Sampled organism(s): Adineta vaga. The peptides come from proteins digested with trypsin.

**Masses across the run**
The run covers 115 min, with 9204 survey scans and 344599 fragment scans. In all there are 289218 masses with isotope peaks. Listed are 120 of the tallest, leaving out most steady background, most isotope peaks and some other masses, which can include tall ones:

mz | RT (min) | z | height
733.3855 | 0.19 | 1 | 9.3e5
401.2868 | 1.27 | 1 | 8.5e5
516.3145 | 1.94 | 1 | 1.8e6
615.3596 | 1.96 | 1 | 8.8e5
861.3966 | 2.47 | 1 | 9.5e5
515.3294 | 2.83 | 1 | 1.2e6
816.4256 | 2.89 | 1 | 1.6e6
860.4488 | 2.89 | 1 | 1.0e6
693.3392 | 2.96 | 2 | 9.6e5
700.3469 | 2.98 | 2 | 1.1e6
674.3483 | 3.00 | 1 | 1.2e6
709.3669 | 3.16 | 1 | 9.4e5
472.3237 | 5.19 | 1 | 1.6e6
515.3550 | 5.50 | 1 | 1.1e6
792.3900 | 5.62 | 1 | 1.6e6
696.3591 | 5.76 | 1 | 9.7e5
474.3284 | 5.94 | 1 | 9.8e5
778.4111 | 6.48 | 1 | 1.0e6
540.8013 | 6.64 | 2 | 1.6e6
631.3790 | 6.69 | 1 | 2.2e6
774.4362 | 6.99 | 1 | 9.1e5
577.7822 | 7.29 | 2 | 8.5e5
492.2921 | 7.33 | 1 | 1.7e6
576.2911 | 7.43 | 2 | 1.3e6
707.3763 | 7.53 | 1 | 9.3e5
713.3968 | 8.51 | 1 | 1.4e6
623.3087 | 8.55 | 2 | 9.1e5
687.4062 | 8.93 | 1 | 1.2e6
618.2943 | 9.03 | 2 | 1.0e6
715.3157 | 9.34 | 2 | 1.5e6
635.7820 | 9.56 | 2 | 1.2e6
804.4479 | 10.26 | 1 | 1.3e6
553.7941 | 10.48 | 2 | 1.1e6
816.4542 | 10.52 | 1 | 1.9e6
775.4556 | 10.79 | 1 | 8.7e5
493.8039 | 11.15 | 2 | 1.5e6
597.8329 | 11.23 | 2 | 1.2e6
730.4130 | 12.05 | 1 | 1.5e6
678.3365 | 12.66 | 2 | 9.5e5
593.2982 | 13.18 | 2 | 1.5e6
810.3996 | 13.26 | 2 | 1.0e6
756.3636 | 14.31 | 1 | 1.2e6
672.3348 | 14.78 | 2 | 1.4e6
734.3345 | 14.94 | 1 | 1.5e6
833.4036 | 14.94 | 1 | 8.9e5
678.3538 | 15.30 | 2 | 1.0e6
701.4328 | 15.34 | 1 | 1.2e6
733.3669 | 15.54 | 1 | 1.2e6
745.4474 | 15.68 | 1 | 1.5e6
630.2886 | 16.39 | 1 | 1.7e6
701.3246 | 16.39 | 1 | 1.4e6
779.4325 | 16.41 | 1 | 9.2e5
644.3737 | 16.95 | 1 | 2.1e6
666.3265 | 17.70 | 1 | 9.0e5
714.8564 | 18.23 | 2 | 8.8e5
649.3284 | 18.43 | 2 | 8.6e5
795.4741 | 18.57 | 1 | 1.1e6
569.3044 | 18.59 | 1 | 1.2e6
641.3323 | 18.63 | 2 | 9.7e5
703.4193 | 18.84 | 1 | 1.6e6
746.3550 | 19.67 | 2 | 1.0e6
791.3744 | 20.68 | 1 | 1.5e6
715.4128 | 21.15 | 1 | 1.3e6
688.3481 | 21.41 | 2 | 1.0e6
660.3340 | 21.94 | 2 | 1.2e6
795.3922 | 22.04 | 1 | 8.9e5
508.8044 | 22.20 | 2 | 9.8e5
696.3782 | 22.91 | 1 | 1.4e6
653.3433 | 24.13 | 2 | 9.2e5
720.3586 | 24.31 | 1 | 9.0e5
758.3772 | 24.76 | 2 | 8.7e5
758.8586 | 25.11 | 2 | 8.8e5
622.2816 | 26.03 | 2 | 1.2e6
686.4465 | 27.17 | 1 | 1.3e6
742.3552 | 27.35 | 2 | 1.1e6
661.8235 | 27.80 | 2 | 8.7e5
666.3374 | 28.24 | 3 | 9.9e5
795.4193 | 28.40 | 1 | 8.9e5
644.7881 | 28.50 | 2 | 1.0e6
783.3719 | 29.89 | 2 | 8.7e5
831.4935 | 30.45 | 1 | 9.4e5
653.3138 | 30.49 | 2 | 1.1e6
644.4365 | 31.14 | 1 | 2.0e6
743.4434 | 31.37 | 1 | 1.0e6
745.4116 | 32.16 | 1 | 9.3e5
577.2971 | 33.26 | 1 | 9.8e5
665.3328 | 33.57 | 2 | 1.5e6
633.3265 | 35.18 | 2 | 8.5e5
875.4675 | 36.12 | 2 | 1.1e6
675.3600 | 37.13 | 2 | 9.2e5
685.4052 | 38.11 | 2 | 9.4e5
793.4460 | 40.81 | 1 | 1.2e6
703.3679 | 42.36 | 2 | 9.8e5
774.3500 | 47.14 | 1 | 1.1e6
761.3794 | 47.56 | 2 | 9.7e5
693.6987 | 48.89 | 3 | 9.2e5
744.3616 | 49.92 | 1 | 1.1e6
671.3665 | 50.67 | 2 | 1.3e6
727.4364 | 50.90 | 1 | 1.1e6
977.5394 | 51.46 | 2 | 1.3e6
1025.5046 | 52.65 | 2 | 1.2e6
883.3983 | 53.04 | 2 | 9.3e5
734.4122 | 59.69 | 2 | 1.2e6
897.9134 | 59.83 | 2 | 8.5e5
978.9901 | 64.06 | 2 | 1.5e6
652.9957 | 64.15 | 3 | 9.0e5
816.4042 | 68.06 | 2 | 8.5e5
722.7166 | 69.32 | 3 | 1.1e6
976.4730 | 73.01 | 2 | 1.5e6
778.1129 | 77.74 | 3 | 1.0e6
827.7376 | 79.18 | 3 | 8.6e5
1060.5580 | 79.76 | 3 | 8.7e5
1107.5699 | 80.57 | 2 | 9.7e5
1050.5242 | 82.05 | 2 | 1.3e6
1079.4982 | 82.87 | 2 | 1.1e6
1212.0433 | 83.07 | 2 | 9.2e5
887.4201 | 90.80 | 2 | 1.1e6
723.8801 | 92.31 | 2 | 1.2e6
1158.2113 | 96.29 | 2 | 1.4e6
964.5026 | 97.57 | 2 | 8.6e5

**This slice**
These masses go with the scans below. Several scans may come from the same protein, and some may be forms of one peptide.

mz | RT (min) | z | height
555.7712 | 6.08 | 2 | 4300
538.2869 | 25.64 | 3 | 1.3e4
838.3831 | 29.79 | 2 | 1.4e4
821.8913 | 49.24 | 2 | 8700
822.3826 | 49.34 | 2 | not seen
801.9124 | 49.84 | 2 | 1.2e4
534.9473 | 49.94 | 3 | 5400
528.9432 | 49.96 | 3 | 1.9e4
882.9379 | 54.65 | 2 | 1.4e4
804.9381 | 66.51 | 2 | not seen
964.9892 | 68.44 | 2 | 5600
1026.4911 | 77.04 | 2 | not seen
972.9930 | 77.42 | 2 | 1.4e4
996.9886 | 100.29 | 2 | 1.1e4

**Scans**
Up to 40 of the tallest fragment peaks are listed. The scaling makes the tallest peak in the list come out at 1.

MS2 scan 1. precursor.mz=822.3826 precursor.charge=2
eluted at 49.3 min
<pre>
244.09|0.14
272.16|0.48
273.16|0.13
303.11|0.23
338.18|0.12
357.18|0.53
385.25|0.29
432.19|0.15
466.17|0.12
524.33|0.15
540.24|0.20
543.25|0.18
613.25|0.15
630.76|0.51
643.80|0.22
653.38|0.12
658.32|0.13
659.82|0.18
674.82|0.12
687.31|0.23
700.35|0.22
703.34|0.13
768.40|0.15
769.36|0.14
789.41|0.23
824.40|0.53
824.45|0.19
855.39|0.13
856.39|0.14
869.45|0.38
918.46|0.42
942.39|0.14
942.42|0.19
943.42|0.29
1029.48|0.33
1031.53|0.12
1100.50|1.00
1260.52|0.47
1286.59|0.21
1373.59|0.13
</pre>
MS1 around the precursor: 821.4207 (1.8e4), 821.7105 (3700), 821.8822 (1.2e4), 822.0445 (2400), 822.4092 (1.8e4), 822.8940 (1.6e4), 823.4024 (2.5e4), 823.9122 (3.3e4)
Possible identities: {"DQLWAC(+57.02)TDEHVLR isolated at M+1": "99%"}
Protein: Pep3/Vps18 beta-propeller domain-containing protein (XAT740_LOCUS11737, A0A814EQ00, Adineta ricciae)
Peak identities: 244.09 is b2 | 357.18 is b3 | 524.33 is y4 | 543.25 is b4 | 643.80 is y10++ | 653.38 is y5 | 700.35 is y11++ | 768.40 is y6 | 869.45 is y7 | 1029.48 is y8 | 1286.59 is y10

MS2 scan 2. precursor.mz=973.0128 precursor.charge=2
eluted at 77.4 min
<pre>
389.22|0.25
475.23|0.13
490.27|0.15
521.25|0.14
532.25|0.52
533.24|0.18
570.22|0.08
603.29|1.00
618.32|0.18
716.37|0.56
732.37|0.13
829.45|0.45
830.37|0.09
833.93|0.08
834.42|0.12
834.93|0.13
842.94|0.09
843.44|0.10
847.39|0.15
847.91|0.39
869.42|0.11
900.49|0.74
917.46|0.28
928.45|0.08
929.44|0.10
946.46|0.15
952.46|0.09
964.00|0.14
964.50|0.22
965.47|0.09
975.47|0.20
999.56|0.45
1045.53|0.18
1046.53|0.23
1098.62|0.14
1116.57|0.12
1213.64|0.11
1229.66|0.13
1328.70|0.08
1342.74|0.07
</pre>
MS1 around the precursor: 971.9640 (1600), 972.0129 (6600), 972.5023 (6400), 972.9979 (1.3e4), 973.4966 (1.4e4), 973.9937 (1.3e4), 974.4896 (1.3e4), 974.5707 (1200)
Possible identities: {"FIQTQNDVVALLAGQDGR": "99%"}
Protein: Pep3/Vps18 beta-propeller domain-containing protein (XAT740_LOCUS11737, A0A814EQ00, Adineta ricciae)
Peak identities: 389.22 is b3 | 475.23 is y4 | 490.27 is b4 | 532.25 is y5 | 603.29 is y6 | 618.32 is b5 | 716.37 is y7 | 732.37 is b6 | 829.45 is y8 | 830.37 is b7-NH3 | 833.93 is y16-H2O++ | 834.42 is y16-NH3++ | 842.94 is y16++ | 843.44 is y16++ 13C | 847.39 is b7 | 900.49 is y9 | 928.45 is b8-H2O | 929.44 is b8-NH3 | 946.46 is b8 | 964.00 is precursor-H2O++ | 964.50 is precursor-NH3++ | 999.56 is y10 | 1045.53 is b9 | 1046.53 is b9 13C | 1098.62 is y11 | 1116.57 is b10 | 1213.64 is y12 | 1229.66 is b11 | 1342.74 is b12

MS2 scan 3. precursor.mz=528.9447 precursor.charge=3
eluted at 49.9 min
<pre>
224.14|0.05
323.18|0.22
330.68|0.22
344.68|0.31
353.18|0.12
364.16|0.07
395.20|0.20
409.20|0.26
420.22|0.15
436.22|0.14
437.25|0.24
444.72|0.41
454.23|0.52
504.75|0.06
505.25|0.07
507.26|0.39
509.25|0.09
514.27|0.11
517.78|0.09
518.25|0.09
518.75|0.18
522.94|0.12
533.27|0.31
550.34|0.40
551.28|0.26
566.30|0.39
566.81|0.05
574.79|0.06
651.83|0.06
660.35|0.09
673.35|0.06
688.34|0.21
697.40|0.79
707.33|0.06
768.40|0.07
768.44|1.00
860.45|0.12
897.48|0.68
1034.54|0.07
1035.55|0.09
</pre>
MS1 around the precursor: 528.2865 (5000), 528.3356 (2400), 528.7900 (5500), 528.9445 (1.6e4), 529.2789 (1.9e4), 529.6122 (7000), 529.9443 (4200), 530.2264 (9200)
Possible identities: {"QLET(-18.01)PHEAFLYVR": "55%", "QLE(-18.01)TPHEAFLYVR": "35%"}
Protein: NADAR domain-containing protein (EDS130_LOCUS37623, A0A815MQC8, Adineta ricciae)
Peak identities for the leading candidate: 224.14 is b2-H2O | 344.68 is b6++ | 353.18 is b3-H2O | 364.16 is PHE internal | 409.20 is b7++ | 420.22 is y3-NH3 | 436.22 is b4-H2O | 437.25 is y3 | 444.72 is b8++ | 454.23 is b4 | 509.25 is y8-NH3++ | 517.78 is y8++ | 518.25 is b9++ | 522.94 is precursor-H2O+++ | 533.27 is b5-H2O | 550.34 is y4 | 551.28 is b5 | 566.30 is y9++ | 574.79 is b10++ | 660.35 is a6 | 688.34 is b6 | 697.40 is y5 | 768.44 is y6 | 897.48 is y7 | 1034.54 is y8 | 1035.55 is y8 13C

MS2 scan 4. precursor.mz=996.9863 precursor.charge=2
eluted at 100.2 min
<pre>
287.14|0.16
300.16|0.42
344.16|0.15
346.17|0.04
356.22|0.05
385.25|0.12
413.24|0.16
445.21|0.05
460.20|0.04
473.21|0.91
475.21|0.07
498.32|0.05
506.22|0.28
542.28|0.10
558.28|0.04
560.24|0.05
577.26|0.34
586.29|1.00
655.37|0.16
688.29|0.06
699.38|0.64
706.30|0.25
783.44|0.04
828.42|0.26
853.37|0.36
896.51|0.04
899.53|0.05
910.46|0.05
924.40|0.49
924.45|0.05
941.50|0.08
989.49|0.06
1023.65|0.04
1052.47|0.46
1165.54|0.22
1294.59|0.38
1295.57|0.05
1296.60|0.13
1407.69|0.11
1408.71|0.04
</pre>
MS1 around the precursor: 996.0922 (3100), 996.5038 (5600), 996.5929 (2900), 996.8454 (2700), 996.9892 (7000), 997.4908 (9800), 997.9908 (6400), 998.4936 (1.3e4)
Possible identities: no peptide assigned

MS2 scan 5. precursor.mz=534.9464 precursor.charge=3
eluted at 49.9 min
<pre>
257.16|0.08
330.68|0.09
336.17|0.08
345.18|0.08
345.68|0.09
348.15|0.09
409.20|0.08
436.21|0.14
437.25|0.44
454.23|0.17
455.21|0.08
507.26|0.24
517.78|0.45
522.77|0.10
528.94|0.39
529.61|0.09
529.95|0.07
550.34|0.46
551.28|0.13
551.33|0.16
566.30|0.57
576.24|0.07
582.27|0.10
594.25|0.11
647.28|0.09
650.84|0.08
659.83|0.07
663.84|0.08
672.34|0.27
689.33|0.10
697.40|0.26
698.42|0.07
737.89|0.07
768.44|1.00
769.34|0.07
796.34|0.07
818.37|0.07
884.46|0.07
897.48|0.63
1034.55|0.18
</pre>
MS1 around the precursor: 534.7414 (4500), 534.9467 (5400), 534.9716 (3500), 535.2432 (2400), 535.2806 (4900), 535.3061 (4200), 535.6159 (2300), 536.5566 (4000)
Possible identities: {"QLETPHEAFLYVR": "99%"}
Protein: NADAR domain-containing protein (EDS130_LOCUS37623, A0A815MQC8, Adineta ricciae)
Peak identities: 257.16 is y2-NH3 | 336.17 is TPH internal | 409.20 is b7-H2O++ | 437.25 is y3 | 454.23 is b4-H2O | 455.21 is b4-NH3 | 517.78 is y8++ | 528.94 is precursor-H2O+++ | 550.34 is y4 | 551.28 is b5-H2O | 566.30 is y9++ | 582.27 is PHEAF internal | 672.34 is y11-H2O++ | 689.33 is b6-NH3 | 697.40 is y5 | 737.89 is y12++ | 768.44 is y6 | 818.37 is b7-NH3 | 897.48 is y7 | 1034.55 is y8

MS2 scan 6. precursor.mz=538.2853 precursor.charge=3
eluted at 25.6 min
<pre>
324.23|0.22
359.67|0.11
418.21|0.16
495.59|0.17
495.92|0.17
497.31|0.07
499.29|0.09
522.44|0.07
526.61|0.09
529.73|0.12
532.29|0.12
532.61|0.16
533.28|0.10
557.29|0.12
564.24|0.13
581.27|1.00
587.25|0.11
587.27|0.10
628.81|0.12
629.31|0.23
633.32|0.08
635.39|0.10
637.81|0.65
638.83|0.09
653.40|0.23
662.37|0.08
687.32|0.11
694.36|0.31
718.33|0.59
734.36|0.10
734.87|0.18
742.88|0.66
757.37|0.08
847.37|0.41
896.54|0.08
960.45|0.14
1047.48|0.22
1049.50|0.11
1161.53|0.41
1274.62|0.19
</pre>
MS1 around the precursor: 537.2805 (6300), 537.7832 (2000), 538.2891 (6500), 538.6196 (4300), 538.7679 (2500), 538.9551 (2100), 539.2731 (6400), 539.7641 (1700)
Possible identities: unidentified

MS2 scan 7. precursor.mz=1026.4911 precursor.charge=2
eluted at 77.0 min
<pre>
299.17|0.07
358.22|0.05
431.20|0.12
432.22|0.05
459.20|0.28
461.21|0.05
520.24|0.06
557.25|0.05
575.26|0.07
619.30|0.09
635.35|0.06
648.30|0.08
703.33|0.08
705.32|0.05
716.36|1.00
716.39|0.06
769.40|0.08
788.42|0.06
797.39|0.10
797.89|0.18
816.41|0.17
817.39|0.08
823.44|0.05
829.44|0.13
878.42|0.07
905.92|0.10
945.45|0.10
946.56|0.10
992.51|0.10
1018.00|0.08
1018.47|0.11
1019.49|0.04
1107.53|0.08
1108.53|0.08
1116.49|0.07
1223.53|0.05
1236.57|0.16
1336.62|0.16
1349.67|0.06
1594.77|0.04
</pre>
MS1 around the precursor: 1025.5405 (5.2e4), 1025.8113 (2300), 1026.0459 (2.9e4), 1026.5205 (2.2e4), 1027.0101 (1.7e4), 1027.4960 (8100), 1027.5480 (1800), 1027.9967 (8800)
Possible identities: {"LQGC(+57.02)PFIEDYIPSDEIR": "99%"}
Protein: Rab-like protein 6 (JYZ213_LOCUS27426, A0A814WY87, Adineta steineri)
Peak identities: 299.17 is b3 | 431.20 is a4 | 459.20 is b4 | 619.30 is y5 | 703.33 is b6 | 716.36 is y6 | 788.42 is a7 | 797.39 is y13++ | 797.89 is y13++ 13C | 816.41 is b7 | 829.44 is y7 | 905.92 is y15++ | 945.45 is b8 | 992.51 is y8 | 1107.53 is y9 | 1108.53 is y9 13C | 1223.53 is b10 | 1236.57 is y10 | 1336.62 is b11 | 1349.67 is y11

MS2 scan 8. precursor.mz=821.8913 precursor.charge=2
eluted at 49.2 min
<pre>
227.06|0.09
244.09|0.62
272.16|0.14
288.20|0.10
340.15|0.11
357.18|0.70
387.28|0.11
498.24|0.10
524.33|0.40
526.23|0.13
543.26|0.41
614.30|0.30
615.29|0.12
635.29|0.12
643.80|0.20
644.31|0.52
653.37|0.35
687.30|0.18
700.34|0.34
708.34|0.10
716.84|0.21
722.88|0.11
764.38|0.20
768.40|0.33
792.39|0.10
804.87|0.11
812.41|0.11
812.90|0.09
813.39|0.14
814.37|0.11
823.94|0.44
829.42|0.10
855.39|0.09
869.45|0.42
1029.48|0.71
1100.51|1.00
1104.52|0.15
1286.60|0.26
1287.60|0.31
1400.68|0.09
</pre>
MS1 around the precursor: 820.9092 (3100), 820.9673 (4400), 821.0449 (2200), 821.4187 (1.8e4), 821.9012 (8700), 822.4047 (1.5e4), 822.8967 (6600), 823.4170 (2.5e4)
Possible identities: {"DQLWAC(+57.02)TDEHVLR": "99%"}
Protein: Pep3/Vps18 beta-propeller domain-containing protein (XAT740_LOCUS11737, A0A814EQ00, Adineta ricciae)
Peak identities: 227.06 is b2-NH3 | 244.09 is b2 | 288.20 is y2 | 340.15 is b3-NH3 | 357.18 is b3 | 387.28 is y3 | 524.33 is y4 | 526.23 is b4-NH3 | 543.26 is b4 | 614.30 is b5 | 635.29 is y10-NH3++ | 643.80 is y10++ | 653.37 is y5 | 700.34 is y11++ | 764.38 is y12++ | 768.40 is y6 | 812.90 is precursor-H2O++ | 813.39 is precursor-NH3++ | 869.45 is y7 | 1029.48 is y8 | 1100.51 is y9 | 1286.60 is y10 | 1287.60 is y10 13C

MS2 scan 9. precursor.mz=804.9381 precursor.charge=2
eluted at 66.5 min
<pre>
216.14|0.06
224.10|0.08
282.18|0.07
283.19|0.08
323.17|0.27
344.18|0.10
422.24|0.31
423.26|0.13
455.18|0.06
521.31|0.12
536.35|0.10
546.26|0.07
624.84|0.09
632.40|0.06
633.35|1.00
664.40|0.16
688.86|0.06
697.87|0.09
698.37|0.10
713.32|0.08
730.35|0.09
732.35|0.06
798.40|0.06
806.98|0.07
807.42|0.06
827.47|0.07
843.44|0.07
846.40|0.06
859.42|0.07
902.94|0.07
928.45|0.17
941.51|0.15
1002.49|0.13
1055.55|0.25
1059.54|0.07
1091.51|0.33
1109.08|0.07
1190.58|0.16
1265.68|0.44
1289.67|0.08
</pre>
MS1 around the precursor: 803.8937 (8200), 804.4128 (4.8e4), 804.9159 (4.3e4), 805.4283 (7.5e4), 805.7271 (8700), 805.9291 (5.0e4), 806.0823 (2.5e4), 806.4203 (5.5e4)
Possible identities: {"TLEPLNNYQLLYK": "99%"}
Protein: Pep3/Vps18 beta-propeller domain-containing protein (XAT740_LOCUS11737, A0A814EQ00, Adineta ricciae)
Peak identities: 344.18 is b3 | 423.26 is y3 | 536.35 is y4 | 624.84 is y10-NH3++ | 633.35 is y10++ | 664.40 is y5 | 688.86 is y11-H2O++ | 697.87 is y11++ | 698.37 is y11++ 13C | 730.35 is PLNNYQ internal | 827.47 is y6 | 928.45 is b8-NH3 | 941.51 is y7 | 1055.55 is y8 | 1265.68 is y10

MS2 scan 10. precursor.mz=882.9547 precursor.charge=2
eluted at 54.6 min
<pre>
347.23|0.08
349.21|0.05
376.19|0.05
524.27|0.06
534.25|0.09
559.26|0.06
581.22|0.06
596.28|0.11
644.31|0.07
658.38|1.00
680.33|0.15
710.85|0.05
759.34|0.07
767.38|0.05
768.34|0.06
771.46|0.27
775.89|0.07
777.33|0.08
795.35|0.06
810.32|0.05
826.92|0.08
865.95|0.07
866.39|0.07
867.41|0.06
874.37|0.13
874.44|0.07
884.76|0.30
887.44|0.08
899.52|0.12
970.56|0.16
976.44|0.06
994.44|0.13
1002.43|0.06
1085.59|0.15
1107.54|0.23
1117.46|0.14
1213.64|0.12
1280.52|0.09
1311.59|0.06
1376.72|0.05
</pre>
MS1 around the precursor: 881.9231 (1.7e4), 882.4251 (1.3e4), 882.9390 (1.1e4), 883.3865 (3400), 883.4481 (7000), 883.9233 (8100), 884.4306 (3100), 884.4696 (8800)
Possible identities: {"VTSTYQDAQIPDVISK": "99%"}
Protein: Pep3/Vps18 beta-propeller domain-containing protein (XAT740_LOCUS11737, A0A814EQ00, Adineta ricciae)
Peak identities: 347.23 is y3 | 534.25 is b5-H2O | 658.38 is y6 | 680.33 is b6 | 771.46 is y7 | 795.35 is b7 | 866.39 is b8 | 874.44 is precursor-NH3++ | 899.52 is y8 | 970.56 is y9 | 976.44 is b9-H2O | 994.44 is b9 | 1085.59 is y10 | 1107.54 is b10 | 1213.64 is y11 | 1376.72 is y12
Likely interfering peptide: LVSWYDNEYGYSNR, charge 2, m/z 883.40; its peaks: 376.19 is y3 | 596.28 is y5 | 759.34 is y6 | 1002.43 is y8 | 1117.46 is y9 | 1280.52 is y10

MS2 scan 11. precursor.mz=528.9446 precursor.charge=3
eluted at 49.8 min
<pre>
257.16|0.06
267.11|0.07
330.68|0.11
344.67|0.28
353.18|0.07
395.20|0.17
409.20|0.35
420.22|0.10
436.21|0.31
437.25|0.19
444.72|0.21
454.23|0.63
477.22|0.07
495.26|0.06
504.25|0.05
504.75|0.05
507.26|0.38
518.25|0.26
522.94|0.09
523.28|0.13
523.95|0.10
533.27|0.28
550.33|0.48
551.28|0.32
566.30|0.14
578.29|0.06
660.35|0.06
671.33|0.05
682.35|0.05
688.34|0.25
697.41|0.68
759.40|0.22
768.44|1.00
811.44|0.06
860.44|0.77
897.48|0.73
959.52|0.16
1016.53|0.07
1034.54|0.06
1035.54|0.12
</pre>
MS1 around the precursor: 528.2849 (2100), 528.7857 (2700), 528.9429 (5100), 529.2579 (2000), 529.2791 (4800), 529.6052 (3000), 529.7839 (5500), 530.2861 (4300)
Compared with scan 5, this peptide measures about 18.01 Da lighter. The peaks in common include that scan's y3, y4, y5, y6, y7, y8 and y9++.
Possible identities: {"QLET(-18.01)PHEAFLYVR": "50%", "QLE(-18.01)TPHEAFLYVR": "35%"}
Protein: NADAR domain-containing protein (EDS130_LOCUS37623, A0A815MQC8, Adineta ricciae)
Peak identities for the leading candidate: 257.16 is y2-NH3 | 267.11 is HE internal | 344.67 is b6++ | 353.18 is b3-H2O | 409.20 is b7++ | 420.22 is y3-NH3 | 436.21 is b4-H2O | 437.25 is y3 | 444.72 is b8++ | 454.23 is b4 | 495.26 is AFLY internal | 518.25 is b9++ | 522.94 is precursor-H2O+++ | 523.28 is precursor-H2O+++ 13C | 533.27 is b5-H2O | 550.33 is y4 | 551.28 is b5 | 566.30 is y9++ | 660.35 is a6 | 688.34 is b6 | 697.41 is y5 | 768.44 is y6 | 897.48 is y7 | 1016.53 is y8-H2O | 1034.54 is y8

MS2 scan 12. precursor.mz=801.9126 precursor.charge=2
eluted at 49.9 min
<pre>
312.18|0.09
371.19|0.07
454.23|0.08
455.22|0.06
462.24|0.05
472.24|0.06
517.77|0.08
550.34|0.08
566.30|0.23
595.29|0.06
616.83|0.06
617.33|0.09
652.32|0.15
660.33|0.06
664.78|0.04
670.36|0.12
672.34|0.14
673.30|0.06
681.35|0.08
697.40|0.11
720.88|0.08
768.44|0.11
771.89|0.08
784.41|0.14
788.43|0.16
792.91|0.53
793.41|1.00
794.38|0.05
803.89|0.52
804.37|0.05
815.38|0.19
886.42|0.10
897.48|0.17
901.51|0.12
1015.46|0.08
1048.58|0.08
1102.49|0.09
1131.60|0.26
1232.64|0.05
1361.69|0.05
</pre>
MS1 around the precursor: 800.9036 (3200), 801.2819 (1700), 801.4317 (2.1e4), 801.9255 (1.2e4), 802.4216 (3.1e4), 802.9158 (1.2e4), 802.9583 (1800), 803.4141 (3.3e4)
The same neutral mass as scan 5, in a different charge state and at about the same time. Shared peaks include that scan's y4, y5, y6, y7, y8++ and y9++.
Possible identities: {"QLETPHEAFLYVR": "90%"}
Protein: NADAR domain-containing protein (EDS130_LOCUS37623, A0A815MQC8, Adineta ricciae)
Peak identities: 371.19 is b3 | 454.23 is b4-H2O | 455.22 is b4-NH3 | 472.24 is b4 | 517.77 is y8++ | 550.34 is y4 | 566.30 is y9++ | 616.83 is y10++ | 617.33 is y10++ 13C | 672.34 is y11-H2O++ | 681.35 is y11++ | 697.40 is y5 | 768.44 is y6 | 792.91 is precursor-H2O++ | 793.41 is precursor-NH3++ | 897.48 is y7 | 1131.60 is y9 | 1232.64 is y10 | 1361.69 is y11

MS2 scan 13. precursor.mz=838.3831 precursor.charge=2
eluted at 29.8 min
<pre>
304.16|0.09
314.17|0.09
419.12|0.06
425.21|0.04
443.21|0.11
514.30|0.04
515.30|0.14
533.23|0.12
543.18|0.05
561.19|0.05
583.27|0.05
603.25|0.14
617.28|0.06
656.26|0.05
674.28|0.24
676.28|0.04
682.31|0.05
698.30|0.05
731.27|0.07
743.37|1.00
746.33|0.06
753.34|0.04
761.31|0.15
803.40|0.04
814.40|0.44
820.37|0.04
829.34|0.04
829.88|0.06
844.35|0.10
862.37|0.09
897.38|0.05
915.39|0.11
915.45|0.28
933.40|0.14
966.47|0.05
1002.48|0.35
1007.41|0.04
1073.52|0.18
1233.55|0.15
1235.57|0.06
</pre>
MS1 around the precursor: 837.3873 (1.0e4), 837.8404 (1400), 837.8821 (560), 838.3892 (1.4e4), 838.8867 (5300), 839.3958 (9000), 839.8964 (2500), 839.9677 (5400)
Possible identities: {"LAEEC(+57.02)ASTAPINDER": "99%"}
Protein: Pep3/Vps18 beta-propeller domain-containing protein (XAT740_LOCUS11737, A0A814EQ00, Adineta ricciae)
Peak identities: 304.16 is y2 | 314.17 is b3 | 419.12 is EEC(+57.02) internal | 425.21 is b4-H2O | 443.21 is b4 | 533.23 is y4 | 603.25 is b5 | 617.28 is y11++ | 656.26 is b6-H2O | 674.28 is b6 | 743.37 is y6 | 746.33 is y13++ | 761.31 is b7 | 814.40 is y7 | 829.88 is precursor-NH3++ | 844.35 is b8-H2O | 862.37 is b8 | 915.39 is b9-H2O | 915.45 is y8 | 933.40 is b9 | 1002.48 is y9 | 1073.52 is y10 | 1233.55 is y11

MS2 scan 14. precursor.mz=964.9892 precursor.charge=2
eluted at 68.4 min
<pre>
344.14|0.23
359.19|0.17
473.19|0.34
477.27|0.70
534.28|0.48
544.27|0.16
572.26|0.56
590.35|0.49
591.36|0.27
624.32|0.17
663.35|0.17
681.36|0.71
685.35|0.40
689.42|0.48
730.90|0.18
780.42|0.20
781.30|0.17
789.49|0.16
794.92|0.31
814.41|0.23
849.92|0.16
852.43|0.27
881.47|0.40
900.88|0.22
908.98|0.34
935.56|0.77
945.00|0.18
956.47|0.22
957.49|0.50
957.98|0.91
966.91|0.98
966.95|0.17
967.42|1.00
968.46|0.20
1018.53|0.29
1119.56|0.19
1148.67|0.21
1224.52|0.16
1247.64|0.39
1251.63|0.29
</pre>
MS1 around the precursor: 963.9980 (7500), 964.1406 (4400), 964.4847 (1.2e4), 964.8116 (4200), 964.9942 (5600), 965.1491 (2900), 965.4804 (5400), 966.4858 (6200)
Possible identities: {"SAYEDNTNVFVVITTQK": "90%"}
Protein: a variant or close relative of Pep3/Vps18 beta-propeller domain-containing protein (XAT740_LOCUS11737, A0A814EQ00, Adineta ricciae)
Peak identities: 359.19 is y3-NH3 | 477.27 is y4 | 590.35 is y5 | 689.42 is y6 | 730.90 is y13-H2O++ | 781.30 is b7 | 935.56 is y8 | 956.47 is precursor-NH3++ | 1148.67 is y10

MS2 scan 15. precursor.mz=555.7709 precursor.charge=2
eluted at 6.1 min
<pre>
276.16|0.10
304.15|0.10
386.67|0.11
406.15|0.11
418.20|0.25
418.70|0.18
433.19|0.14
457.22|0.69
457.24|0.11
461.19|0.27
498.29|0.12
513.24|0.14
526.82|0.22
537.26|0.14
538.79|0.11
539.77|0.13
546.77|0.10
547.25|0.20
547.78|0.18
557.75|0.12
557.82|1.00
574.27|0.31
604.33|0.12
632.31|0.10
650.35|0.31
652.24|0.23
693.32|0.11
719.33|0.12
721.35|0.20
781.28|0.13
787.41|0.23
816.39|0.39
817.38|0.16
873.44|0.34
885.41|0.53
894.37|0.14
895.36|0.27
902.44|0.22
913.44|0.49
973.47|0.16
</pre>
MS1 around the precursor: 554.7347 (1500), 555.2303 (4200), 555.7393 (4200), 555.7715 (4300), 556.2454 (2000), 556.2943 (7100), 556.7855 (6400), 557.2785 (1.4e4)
Possible identities: {"HADHLFNEK": "99%"}
Protein: Pep3/Vps18 beta-propeller domain-containing protein (XAT740_LOCUS11737, A0A814EQ00, Adineta ricciae)
Peak identities: 276.16 is y2 | 418.20 is b7++ | 433.19 is a4 | 461.19 is b4 | 513.24 is DHLF internal | 537.26 is y4 | 546.77 is precursor-H2O++ | 547.25 is precursor-NH3++ | 574.27 is b5 | 650.35 is y5 | 721.35 is b6 | 787.41 is y6 | 817.38 is b7-H2O | 885.41 is y7-NH3 | 902.44 is y7 | 973.47 is y8

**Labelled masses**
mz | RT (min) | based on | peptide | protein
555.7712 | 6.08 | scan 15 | HADHLFNEK | Pep3/Vps18 beta-propeller domain-containing protein (A0A814EQ00)
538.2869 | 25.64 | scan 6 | not assigned | -
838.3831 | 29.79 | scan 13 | LAEEC(+57.02)ASTAPINDER | Pep3/Vps18 beta-propeller domain-containing protein (A0A814EQ00)
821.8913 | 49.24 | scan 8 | DQLWAC(+57.02)TDEHVLR | Pep3/Vps18 beta-propeller domain-containing protein (A0A814EQ00)
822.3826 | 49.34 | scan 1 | DQLWAC(+57.02)TDEHVLR isolated at M+1 | Pep3/Vps18 beta-propeller domain-containing protein (A0A814EQ00)
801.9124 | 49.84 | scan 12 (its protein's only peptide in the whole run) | QLETPHEAFLYVR | NADAR domain-containing protein (A0A815MQC8) (rests on one peptide)
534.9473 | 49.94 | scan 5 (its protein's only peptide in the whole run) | QLETPHEAFLYVR | NADAR domain-containing protein (A0A815MQC8) (rests on one peptide)
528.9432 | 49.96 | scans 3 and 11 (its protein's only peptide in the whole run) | QLET(-18.01)PHEAFLYVR (site uncertain) | NADAR domain-containing protein (A0A815MQC8) (rests on one peptide)
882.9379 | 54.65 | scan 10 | VTSTYQDAQIPDVISK | Pep3/Vps18 beta-propeller domain-containing protein (A0A814EQ00)
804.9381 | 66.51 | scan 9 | TLEPLNNYQLLYK | Pep3/Vps18 beta-propeller domain-containing protein (A0A814EQ00)
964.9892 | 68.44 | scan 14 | SAYEDNTNVFVVITTQK | a variant or close relative of Pep3/Vps18 beta-propeller domain-containing protein (A0A814EQ00)
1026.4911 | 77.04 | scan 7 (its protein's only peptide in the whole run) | LQGC(+57.02)PFIEDYIPSDEIR | Rab-like protein 6 (A0A814WY87) (rests on one peptide)
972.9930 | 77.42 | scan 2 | FIQTQNDVVALLAGQDGR | Pep3/Vps18 beta-propeller domain-containing protein (A0A814EQ00)
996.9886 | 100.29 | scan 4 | not assigned | -

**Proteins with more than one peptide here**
- Scans 1, 2, 8, 9, 10, 13, 14 and 15: 7 peptides of Pep3/Vps18 beta-propeller domain-containing protein (XAT740_LOCUS11737, A0A814EQ00, Adineta ricciae) or of its close relatives.